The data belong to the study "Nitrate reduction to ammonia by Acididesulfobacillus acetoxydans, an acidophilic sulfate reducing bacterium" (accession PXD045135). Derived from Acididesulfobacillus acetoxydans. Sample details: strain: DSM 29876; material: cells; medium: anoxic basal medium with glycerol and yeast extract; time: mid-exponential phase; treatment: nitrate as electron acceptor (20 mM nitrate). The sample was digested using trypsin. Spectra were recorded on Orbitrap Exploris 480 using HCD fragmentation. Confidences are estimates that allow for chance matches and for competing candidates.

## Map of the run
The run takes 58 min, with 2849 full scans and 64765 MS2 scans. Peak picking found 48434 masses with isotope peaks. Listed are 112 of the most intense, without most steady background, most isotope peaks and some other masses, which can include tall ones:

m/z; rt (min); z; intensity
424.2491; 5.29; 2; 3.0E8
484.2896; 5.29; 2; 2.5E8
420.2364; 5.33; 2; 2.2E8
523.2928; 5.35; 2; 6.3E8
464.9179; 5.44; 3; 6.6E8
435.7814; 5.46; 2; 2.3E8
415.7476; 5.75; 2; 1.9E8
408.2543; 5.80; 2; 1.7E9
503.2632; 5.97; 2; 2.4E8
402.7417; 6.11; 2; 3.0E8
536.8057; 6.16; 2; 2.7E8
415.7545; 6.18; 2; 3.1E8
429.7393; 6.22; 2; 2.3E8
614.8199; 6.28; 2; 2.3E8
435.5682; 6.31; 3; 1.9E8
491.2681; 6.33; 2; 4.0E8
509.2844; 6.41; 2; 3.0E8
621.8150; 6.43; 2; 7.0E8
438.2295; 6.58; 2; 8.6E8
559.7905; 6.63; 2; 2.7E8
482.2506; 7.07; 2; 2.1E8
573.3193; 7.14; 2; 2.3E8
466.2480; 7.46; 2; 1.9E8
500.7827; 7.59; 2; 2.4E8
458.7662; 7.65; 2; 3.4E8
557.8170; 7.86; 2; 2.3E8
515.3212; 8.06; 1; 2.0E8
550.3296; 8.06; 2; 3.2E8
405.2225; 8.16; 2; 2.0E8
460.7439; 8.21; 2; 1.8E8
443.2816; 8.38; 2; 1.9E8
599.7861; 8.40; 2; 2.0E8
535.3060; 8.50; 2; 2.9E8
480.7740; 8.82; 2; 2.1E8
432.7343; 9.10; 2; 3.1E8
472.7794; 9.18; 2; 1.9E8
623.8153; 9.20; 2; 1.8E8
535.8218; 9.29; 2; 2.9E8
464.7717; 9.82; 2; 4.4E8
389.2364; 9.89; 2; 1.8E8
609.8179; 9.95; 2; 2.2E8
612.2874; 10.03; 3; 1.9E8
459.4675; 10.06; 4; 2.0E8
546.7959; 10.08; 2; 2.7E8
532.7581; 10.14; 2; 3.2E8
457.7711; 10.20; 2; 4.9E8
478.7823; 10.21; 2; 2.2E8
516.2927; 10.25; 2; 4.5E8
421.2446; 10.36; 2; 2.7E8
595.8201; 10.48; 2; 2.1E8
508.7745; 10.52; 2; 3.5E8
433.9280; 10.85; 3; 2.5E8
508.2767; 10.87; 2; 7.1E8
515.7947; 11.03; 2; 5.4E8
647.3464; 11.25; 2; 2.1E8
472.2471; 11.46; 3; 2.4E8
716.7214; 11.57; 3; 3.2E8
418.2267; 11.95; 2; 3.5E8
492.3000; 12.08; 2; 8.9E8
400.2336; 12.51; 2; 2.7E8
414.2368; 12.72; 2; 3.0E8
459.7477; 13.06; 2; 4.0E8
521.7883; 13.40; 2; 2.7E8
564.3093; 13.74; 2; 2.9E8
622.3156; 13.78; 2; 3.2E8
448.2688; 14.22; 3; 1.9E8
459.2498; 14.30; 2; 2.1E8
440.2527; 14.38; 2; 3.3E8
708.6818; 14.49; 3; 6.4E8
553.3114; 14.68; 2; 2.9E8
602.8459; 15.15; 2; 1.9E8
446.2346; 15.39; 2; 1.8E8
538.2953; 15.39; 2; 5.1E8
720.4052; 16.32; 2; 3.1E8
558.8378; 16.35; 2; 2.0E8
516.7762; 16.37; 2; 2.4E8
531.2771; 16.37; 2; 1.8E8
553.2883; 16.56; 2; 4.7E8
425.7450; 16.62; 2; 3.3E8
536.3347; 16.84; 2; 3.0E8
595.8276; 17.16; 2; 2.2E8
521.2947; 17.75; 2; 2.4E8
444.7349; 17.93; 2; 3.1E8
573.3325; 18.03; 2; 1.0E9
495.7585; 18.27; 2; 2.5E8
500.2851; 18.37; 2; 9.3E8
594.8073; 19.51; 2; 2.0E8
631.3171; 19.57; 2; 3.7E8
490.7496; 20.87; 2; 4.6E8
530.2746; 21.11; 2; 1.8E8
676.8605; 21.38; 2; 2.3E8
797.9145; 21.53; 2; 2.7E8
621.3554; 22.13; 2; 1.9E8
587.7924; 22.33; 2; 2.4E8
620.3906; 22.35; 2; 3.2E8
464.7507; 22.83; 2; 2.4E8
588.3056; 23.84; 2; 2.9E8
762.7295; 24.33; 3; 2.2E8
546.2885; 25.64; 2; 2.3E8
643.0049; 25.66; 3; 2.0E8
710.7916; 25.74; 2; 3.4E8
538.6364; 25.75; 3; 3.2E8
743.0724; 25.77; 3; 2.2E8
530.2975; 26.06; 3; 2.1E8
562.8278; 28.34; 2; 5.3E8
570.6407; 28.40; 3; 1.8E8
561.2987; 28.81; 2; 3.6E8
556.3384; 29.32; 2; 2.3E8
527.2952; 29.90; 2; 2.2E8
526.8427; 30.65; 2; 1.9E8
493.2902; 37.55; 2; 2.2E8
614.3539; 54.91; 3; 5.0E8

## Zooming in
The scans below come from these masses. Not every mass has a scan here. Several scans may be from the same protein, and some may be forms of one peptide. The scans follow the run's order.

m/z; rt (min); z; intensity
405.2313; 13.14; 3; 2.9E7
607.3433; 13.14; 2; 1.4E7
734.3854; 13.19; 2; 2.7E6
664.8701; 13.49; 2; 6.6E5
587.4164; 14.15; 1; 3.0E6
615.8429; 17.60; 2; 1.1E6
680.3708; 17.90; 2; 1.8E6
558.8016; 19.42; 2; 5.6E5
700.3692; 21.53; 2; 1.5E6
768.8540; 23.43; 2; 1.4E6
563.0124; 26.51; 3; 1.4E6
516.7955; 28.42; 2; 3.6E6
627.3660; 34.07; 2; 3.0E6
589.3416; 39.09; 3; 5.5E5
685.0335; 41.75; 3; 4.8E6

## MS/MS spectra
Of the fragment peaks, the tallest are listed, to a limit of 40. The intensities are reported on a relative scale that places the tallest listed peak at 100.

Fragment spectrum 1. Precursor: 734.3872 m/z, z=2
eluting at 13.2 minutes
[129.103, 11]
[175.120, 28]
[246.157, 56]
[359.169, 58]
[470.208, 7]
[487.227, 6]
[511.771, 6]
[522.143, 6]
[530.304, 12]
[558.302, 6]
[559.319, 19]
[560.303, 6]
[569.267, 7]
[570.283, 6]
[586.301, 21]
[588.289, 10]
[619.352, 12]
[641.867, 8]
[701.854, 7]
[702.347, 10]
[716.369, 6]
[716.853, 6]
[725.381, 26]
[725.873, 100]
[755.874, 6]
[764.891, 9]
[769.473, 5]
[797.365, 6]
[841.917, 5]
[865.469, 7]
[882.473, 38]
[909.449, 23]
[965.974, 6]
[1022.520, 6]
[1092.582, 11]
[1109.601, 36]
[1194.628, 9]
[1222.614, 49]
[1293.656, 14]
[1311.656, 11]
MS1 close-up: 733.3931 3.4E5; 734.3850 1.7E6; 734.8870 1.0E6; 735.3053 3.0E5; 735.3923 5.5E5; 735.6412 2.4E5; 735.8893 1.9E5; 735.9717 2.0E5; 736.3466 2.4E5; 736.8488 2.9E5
Call: RSDQVPPEIAEAR
Reliability: secure, 99%
From: Ribosomal protein uS12 methylthiotransferase RimO (rimO, A0A8S0X6G2)
Peak labels: {"175.120": "y1", "246.157": "y2", "559.319": "y5", "882.473": "y8", "1109.601": "y10", "1311.656": "y12", "359.169": "b3", "487.227": "b4", "586.301": "b5", "909.449": "b8", "1022.520": "b9", "511.771": "b9(2+)", "1222.614": "b11", "1293.656": "b12", "1092.582": "y10-NH3", "470.208": "b4-NH3", "569.267": "b5-NH3", "558.302": "a5", "725.381": "precursor-H2O(2+)", "725.873": "precursor-NH3(2+)"}

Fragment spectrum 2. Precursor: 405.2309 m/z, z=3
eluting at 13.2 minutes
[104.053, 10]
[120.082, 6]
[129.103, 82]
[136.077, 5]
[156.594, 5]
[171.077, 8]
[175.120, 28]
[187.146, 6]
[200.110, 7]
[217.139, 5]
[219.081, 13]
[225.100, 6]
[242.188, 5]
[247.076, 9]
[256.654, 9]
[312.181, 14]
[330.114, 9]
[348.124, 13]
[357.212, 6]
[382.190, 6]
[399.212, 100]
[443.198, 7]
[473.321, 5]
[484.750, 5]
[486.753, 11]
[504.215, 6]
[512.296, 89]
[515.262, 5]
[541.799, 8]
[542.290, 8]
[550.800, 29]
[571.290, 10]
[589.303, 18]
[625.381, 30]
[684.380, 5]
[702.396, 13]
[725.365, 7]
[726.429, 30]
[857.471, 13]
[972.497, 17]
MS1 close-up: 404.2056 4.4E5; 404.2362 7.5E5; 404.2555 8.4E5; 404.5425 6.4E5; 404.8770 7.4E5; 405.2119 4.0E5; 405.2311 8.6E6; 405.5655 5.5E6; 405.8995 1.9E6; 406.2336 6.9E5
Call: IKDMTLLSHR
Reliability: secure, 99%
From: Predicted RNA-binding protein (DEACI_1325, A0A8S0WF50)
Peak labels: {"175.120": "y1", "312.181": "y2", "156.594": "y2(2+)", "399.212": "y3", "200.110": "y3(2+)", "512.296": "y4", "256.654": "y4(2+)", "625.381": "y5", "726.429": "y6", "857.471": "y7", "972.497": "y8", "486.753": "y8(2+)", "550.800": "y9(2+)", "242.188": "b2", "357.212": "b3", "589.303": "b5", "702.396": "b6", "382.190": "y3-NH3", "541.799": "y9-H2O(2+)", "542.290": "y9-NH3(2+)", "571.290": "b5-H2O", "684.380": "b6-H2O", "219.081": "int DM-CO", "225.100": "int SH", "247.076": "int DM", "330.114": "int DMT-H2O", "348.124": "int DMT", "104.053": "immonium M"}

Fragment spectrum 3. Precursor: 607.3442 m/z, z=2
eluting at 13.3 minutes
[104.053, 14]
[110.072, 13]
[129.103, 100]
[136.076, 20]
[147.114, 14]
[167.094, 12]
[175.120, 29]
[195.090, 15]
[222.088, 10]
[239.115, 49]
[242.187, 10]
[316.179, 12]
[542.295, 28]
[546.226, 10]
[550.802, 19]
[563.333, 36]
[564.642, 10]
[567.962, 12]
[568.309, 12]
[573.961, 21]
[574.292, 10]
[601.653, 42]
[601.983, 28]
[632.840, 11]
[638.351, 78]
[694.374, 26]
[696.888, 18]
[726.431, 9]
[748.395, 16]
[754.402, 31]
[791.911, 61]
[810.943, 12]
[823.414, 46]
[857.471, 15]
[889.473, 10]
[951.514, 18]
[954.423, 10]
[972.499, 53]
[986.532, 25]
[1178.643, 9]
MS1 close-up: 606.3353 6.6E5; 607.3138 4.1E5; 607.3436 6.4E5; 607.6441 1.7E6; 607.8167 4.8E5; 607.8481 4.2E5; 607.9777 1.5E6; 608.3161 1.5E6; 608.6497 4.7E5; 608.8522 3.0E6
The same neutral mass as scan 2, at another charge and at about the same time. The peaks in common include scan 2's b2, y1, y6, y7, y8 and y9(2+).
Call: IKDMTLLSHR
Reliability: secure, 99%
From: Predicted RNA-binding protein (DEACI_1325, A0A8S0WF50)
Peak labels: {"175.120": "y1", "726.431": "y6", "857.471": "y7", "972.499": "y8", "550.802": "y9(2+)", "242.187": "b2", "104.053": "immonium M", "110.072": "immonium H"}
Further peaks fit a co-eluting peptide: THSGYPGGLKEMPYKR (3+), giving b2 239.115, y4 563.333, y5 694.374, y6 823.414, y7 951.514, y10 1178.643

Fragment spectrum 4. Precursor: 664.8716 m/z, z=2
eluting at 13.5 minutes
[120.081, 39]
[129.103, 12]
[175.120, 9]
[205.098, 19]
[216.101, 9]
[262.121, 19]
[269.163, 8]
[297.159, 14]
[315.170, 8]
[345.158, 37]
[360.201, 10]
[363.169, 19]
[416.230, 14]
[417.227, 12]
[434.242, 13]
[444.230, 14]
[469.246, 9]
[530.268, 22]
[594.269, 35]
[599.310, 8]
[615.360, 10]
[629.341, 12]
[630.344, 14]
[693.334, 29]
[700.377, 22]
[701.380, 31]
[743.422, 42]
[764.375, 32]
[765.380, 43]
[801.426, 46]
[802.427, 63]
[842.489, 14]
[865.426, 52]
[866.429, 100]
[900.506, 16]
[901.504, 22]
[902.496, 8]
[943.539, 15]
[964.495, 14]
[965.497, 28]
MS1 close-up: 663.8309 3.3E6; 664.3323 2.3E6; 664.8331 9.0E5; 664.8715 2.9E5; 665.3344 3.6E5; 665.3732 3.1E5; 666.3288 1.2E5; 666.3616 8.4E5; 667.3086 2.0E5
Call: IGSGATVGAGAVVNR
Reliability: probable, 90%
From: Bacterial transferase hexapeptide (Six repeats) (DEACI_2083, A0A8S0Y4Q8)
Peak labels: {"175.120": "y1", "615.360": "y6", "743.422": "y8", "842.489": "y9", "943.539": "y10", "315.170": "b4", "297.159": "b4-H2O", "469.246": "b6-H2O"}
Further peaks fit a co-eluting peptide: FGGTVTAVSM[+15.9949]GGAR (2+), giving b2 205.098, b3 262.121, y4 360.201, b4 363.169, y6 594.269, y8 764.375, y9 865.426, y10 964.495

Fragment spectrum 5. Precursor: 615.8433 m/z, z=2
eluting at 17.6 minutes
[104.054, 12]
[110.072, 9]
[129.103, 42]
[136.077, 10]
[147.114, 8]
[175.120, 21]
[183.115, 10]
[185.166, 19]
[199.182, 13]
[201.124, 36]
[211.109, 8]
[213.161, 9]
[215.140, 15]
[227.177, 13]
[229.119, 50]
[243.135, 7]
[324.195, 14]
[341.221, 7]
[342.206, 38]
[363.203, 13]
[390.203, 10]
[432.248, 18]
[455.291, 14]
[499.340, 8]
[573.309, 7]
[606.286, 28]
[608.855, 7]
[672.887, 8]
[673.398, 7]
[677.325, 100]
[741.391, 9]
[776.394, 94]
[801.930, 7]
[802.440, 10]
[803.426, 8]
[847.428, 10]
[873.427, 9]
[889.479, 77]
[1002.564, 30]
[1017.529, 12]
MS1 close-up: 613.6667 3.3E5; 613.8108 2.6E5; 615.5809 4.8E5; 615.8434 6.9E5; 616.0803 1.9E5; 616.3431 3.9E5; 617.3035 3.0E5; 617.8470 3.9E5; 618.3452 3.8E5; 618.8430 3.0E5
Call: EVILVAQDTSR
Reliability: secure, 99%
From: Ribosomal protein uS12 methylthiotransferase RimO (rimO, A0A8S0X6G2)
Peak labels: {"175.120": "y1", "363.203": "y3", "606.286": "y5", "677.325": "y6", "776.394": "y7", "889.479": "y8", "1002.564": "y9", "229.119": "b2", "342.206": "b3", "455.291": "b4", "211.109": "b2-H2O", "324.195": "b3-H2O", "201.124": "a2", "185.166": "int VI-CO", "199.182": "int IL-CO", "213.161": "int VI", "227.177": "int IL"}

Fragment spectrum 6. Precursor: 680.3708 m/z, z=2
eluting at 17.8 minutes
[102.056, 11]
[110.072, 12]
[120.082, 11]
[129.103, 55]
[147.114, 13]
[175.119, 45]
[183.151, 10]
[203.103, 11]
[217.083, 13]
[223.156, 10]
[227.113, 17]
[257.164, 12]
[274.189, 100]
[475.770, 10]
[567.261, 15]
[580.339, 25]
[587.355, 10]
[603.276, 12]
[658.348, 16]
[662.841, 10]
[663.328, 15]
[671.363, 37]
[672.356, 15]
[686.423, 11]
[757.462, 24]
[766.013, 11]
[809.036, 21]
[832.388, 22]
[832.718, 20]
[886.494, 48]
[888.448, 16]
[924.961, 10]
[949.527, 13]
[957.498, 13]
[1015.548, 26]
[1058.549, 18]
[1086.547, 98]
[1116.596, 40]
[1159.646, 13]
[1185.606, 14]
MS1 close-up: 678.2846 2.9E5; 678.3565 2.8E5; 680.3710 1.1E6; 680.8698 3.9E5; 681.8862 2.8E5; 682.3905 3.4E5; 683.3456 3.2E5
Call: SRTEEAVLAEVR
Reliability: secure, 99%
From: Ribosomal protein uS12 methylthiotransferase RimO (rimO, A0A8S0X6G2)
Peak labels: {"175.119": "y1", "274.189": "y2", "587.355": "y5", "686.423": "y6", "757.462": "y7", "1015.548": "y9", "1116.596": "y10", "603.276": "b5", "957.498": "b9", "1086.547": "b10", "1185.606": "b11", "257.164": "y2-NH3", "227.113": "b2-NH3", "1058.549": "a10", "671.363": "precursor-H2O(2+)", "102.056": "immonium E"}

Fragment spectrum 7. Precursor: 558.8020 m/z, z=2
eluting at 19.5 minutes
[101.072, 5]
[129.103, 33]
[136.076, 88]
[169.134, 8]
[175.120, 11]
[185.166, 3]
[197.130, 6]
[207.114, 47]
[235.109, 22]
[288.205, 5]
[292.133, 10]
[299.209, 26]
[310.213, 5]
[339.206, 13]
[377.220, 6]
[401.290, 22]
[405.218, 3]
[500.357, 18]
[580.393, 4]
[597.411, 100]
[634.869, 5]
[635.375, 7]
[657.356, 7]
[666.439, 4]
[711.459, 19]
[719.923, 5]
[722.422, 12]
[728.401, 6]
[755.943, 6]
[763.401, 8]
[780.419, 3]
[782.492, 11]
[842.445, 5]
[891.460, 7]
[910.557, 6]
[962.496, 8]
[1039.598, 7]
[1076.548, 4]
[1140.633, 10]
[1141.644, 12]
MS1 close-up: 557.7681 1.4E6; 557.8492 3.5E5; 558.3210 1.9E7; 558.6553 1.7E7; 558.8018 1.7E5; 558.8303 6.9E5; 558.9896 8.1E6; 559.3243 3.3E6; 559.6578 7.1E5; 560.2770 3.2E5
Call: TEEAVLAEVR
Reliability: uncertain, 60%
From: Ribosomal protein uS12 methylthiotransferase RimO (rimO, A0A8S0X6G2), if the peptide is right
Peak labels: {"175.120": "y1"}
Further peaks fit a co-eluting peptide: YAGLKTEQANPVILR (3+), giving b2 235.109, y2 288.205, y3 401.290, y4 500.357, y5 597.411, b7 763.401, y7 782.492, b8 891.460, b9 962.496, y10 1140.633

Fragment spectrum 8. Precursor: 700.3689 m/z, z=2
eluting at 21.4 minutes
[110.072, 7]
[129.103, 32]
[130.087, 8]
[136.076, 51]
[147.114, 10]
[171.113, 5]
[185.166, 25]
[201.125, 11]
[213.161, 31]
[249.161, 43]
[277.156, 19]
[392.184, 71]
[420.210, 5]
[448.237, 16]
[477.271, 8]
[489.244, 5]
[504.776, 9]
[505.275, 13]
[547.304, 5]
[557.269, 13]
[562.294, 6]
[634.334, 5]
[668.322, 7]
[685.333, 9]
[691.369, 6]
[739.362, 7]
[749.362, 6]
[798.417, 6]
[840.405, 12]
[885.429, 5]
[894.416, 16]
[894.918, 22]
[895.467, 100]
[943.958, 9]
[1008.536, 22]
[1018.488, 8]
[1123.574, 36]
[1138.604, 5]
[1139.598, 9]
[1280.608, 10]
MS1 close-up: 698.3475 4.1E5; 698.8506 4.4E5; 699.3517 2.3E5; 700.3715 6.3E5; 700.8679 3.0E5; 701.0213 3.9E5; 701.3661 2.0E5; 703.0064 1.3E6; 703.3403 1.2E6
Call: YLDLPLQHASDK
Reliability: secure, 99%
From: Ribosomal protein uS12 methylthiotransferase RimO (rimO, A0A8S0X6G2)
Peak labels: {"147.114": "y1", "420.210": "y4", "557.269": "y5", "685.333": "y6", "798.417": "y7", "895.467": "y8", "448.237": "y8(2+)", "504.776": "y9(2+)", "1123.574": "y10", "562.294": "y10(2+)", "277.156": "b2", "392.184": "b3", "505.275": "b4", "1138.604": "b10", "129.103": "y1-H2O", "130.087": "y1-NH3", "249.161": "a2", "477.271": "a4", "691.369": "precursor-H2O(2+)", "547.304": "int PLQHA", "634.334": "int PLQHAS", "110.072": "immonium H", "136.076": "immonium Y"}
Further peaks fit a co-eluting peptide: VIVPDSAHGTNPATAAMAGYR (3+), giving b2 213.161, y6 668.322, y7 739.362, y8 840.405, y13 1280.608

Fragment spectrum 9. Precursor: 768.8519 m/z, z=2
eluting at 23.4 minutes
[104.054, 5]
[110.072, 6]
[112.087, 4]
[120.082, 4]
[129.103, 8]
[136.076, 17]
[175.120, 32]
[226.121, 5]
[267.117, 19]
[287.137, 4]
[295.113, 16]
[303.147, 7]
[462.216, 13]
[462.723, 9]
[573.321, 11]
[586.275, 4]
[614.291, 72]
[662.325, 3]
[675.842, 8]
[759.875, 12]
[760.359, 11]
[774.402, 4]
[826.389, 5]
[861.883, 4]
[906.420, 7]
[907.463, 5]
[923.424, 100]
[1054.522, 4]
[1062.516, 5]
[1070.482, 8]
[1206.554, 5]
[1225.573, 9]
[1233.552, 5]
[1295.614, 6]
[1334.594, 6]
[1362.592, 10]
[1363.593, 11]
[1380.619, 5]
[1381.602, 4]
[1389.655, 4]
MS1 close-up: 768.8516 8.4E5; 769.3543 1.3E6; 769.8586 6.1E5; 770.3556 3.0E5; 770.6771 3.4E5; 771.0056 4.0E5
Call: MYYRPPDFYER
Reliability: secure, 99%
From: NADH-dependent phenylglyoxylate dehydrogenase subunit epsilon (DEACI_1343, A0A8S0X4C0)
Peak labels: {"175.120": "y1", "614.291": "y4", "826.389": "y6", "295.113": "b2", "923.424": "b7", "462.216": "b7(2+)", "1070.482": "b8", "1233.552": "b9", "1362.592": "b10", "287.137": "y2-NH3", "906.420": "y7-NH3", "1062.516": "y8-NH3", "1225.573": "y9-NH3", "267.117": "a2", "1334.594": "a10", "104.054": "immonium M", "112.087": "immonium R-NH3", "120.082": "immonium F", "136.076": "immonium Y", "1363.593": "b10 iso1"}

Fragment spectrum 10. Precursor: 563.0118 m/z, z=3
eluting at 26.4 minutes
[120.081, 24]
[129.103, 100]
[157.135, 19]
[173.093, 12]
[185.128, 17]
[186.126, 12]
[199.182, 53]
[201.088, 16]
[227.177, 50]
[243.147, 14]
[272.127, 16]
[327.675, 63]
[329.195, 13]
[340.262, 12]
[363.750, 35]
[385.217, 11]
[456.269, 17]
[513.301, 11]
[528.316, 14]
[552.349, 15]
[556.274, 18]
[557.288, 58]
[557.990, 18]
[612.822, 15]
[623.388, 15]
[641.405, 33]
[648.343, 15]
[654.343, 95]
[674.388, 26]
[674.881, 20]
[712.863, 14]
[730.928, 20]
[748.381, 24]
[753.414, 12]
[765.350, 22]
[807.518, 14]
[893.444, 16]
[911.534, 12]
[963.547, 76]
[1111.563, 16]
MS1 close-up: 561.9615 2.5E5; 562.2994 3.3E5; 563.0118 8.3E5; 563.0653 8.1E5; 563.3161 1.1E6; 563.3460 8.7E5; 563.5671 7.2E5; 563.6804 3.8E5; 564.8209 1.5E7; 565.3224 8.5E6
Call: LLLAAGGKPIVPPMPGR
Reliability: probable, 90%
From: NADH-dependent phenylglyoxylate dehydrogenase subunit epsilon (DEACI_1343, A0A8S0X4C0)
Peak labels: {"329.195": "y3", "557.288": "y5", "654.343": "y6", "327.675": "y6(2+)", "753.414": "y7", "963.547": "y9", "674.388": "y14(2+)", "730.928": "y15(2+)", "227.177": "b2", "340.262": "b3", "199.182": "a2", "157.135": "int LA-CO", "185.128": "int LA", "186.126": "int GK", "243.147": "int GGK"}

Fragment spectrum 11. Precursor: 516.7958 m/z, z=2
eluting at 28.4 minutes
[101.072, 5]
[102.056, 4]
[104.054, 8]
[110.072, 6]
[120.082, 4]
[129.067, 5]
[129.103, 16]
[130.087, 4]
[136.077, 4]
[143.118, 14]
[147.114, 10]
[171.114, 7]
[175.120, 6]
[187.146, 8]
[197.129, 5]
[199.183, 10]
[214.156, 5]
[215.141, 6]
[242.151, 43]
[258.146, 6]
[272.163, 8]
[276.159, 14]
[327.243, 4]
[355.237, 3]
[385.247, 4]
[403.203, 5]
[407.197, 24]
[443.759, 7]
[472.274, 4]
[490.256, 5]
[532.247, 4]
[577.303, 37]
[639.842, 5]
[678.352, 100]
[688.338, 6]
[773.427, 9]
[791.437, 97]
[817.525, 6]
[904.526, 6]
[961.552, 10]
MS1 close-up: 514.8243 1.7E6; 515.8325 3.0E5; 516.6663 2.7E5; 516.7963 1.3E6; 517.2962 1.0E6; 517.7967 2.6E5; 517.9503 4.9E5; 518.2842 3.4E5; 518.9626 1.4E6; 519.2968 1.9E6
Call: AGILTGLMEK
Reliability: secure, 99%
From: NADH-dependent phenylglyoxylate dehydrogenase subunit epsilon (DEACI_1343, A0A8S0X4C0)
Peak labels: {"147.114": "y1", "276.159": "y2", "407.197": "y3", "577.303": "y5", "678.352": "y6", "791.437": "y7", "904.526": "y8", "961.552": "y9", "129.067": "b2", "242.151": "b3", "355.237": "b4", "129.103": "y1-H2O", "130.087": "y1-NH3", "258.146": "y2-H2O", "773.427": "y7-H2O", "443.759": "y8-H2O(2+)", "472.274": "y9-H2O(2+)", "101.072": "a2", "214.156": "a3", "327.243": "a4", "143.118": "int GI-CO", "171.114": "int GI", "187.146": "int LT-CO", "197.129": "int LT-H2O", "215.141": "int LT", "272.163": "int LTG", "385.247": "int GILT", "403.203": "int TGLM", "102.056": "immonium E", "104.054": "immonium M"}

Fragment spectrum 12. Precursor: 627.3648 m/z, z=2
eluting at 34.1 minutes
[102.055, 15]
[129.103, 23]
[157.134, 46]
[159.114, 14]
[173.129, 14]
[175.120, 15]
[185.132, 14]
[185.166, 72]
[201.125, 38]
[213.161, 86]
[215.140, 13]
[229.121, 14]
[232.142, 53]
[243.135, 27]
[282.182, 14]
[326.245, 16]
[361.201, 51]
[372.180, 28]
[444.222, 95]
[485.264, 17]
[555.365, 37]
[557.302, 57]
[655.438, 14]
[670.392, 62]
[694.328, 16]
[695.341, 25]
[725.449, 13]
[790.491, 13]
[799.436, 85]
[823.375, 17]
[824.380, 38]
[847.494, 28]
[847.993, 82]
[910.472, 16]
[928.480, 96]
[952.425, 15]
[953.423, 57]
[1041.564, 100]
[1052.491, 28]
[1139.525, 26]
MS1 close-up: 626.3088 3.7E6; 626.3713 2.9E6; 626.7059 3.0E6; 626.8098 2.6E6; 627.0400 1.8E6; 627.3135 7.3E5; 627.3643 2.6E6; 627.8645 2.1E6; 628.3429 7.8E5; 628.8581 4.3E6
Call: VLLEELLPDGR
Reliability: secure, 99%
From: Ribosomal protein uS12 methylthiotransferase RimO (rimO, A0A8S0X6G2)
Peak labels: {"175.120": "y1", "232.142": "y2", "444.222": "y4", "557.302": "y5", "670.392": "y6", "799.436": "y7", "928.480": "y8", "1041.564": "y9", "213.161": "b2", "326.245": "b3", "910.472": "y8-H2O", "185.166": "a2", "215.140": "int LE-CO", "243.135": "int LE", "372.180": "int LEE", "485.264": "int LLEE", "102.055": "immonium E"}

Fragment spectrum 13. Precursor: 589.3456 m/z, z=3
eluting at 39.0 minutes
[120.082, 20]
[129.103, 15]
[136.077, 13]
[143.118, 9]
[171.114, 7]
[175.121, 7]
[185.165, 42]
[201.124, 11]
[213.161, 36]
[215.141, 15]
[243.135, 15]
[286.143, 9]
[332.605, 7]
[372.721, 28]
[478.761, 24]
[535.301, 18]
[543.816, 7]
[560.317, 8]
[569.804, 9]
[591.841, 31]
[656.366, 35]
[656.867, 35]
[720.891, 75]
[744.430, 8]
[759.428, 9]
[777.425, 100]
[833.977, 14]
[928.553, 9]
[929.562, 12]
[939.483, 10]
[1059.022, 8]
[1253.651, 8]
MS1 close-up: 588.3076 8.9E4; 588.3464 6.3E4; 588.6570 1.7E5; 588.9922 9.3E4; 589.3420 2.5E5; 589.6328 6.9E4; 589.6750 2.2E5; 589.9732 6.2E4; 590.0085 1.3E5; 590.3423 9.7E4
Relative to scan 12, the neutral mass is about 512.30 Da heavier. Shared peaks include that scan's b2 and y1. Shifted by that mass: scan 12's y2 to 744.430 (y6 here).
Call: VLLEELLPDGRWLGR
Reliability: probable, 90%
From: Ribosomal protein uS12 methylthiotransferase RimO (rimO, A0A8S0X6G2)
Peak labels: {"175.121": "y1", "744.430": "y6", "372.721": "y6(2+)", "478.761": "y8(2+)", "535.301": "y9(2+)", "591.841": "y10(2+)", "656.366": "y11(2+)", "720.891": "y12(2+)", "777.425": "y13(2+)", "833.977": "y14(2+)", "213.161": "b2", "939.483": "y8-NH3", "759.428": "b13-NH3(2+)", "185.165": "a2", "143.118": "int LG-CO", "171.114": "int LG", "215.141": "int LE-CO", "243.135": "int LE", "656.867": "y11(2+) iso1"}

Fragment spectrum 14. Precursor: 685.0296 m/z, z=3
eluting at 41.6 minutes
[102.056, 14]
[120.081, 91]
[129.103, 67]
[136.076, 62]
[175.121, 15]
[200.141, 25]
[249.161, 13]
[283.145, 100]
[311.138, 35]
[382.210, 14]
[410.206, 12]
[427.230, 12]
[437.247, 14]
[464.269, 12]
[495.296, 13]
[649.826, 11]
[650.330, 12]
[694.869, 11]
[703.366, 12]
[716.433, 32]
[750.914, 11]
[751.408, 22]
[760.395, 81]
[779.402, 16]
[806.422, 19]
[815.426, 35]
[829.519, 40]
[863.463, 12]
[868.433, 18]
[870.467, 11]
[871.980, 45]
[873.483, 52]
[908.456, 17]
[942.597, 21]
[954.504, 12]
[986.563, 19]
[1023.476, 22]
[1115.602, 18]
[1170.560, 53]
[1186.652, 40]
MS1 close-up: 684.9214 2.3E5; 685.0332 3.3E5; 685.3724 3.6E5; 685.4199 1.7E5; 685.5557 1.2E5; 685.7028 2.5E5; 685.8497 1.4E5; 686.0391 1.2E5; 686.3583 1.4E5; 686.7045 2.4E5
Call: FYLENTVAEILGEDGRVK
Reliability: secure, 99%
From: NADH-dependent phenylglyoxylate dehydrogenase subunit epsilon (DEACI_1343, A0A8S0X4C0)
Peak labels: {"703.366": "y6", "760.395": "y7", "873.483": "y8", "437.247": "y8(2+)", "986.563": "y9", "1115.602": "y10", "1186.652": "y11", "750.914": "y14(2+)", "815.426": "y15(2+)", "871.980": "y16(2+)", "311.138": "b2", "129.103": "y1-H2O", "806.422": "y15-H2O(2+)", "863.463": "y16-NH3(2+)", "283.145": "a2", "102.056": "immonium E", "120.081": "immonium F", "136.076": "immonium Y"}
Further peaks fit a co-eluting peptide: LGANAILGVSLAAAK (2+), giving b5 427.230, y8 716.433, y9 829.519, y10 942.597

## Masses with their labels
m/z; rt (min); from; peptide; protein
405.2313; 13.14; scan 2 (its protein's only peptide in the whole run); IKDMTLLSHR; Predicted RNA-binding protein (A0A8S0WF50) (rests on one peptide)
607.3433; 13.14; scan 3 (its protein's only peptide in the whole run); IKDMTLLSHR; Predicted RNA-binding protein (A0A8S0WF50) (rests on one peptide)
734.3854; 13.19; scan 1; RSDQVPPEIAEAR; rimO
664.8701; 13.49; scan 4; IGSGATVGAGAVVNR; Bacterial transferase hexapeptide (Six repeats) (A0A8S0Y4Q8)
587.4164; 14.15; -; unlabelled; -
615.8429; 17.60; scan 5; EVILVAQDTSR; rimO
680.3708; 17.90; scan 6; SRTEEAVLAEVR; rimO
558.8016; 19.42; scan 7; TEEAVLAEVR (uncertain); rimO, if the peptide is right
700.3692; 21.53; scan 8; YLDLPLQHASDK; rimO
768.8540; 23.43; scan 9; MYYRPPDFYER; NADH-dependent phenylglyoxylate dehydrogenase subunit epsilon (A0A8S0X4C0)
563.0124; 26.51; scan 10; LLLAAGGKPIVPPMPGR; NADH-dependent phenylglyoxylate dehydrogenase subunit epsilon (A0A8S0X4C0)
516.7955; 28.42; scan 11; AGILTGLMEK; NADH-dependent phenylglyoxylate dehydrogenase subunit epsilon (A0A8S0X4C0)
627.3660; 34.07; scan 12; VLLEELLPDGR; rimO
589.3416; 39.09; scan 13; VLLEELLPDGRWLGR; rimO
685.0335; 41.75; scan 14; FYLENTVAEILGEDGRVK; NADH-dependent phenylglyoxylate dehydrogenase subunit epsilon (A0A8S0X4C0)

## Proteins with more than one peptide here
- Scans 1, 5, 6, 8, 12 and 13: 6 peptides of Ribosomal protein uS12 methylthiotransferase RimO (rimO, A0A8S0X6G2). These scans cover residues 174-185, 194-204, 258-269, 346-358 and 384-398 of its 444 residues. Scan 7 may belong here too.
- Scans 9, 10, 11 and 14: 4 peptides of NADH-dependent phenylglyoxylate dehydrogenase subunit epsilon (DEACI_1343, A0A8S0X4C0). These scans cover residues 57-67, 101-117, 200-217 and 377-386 of its 426 residues.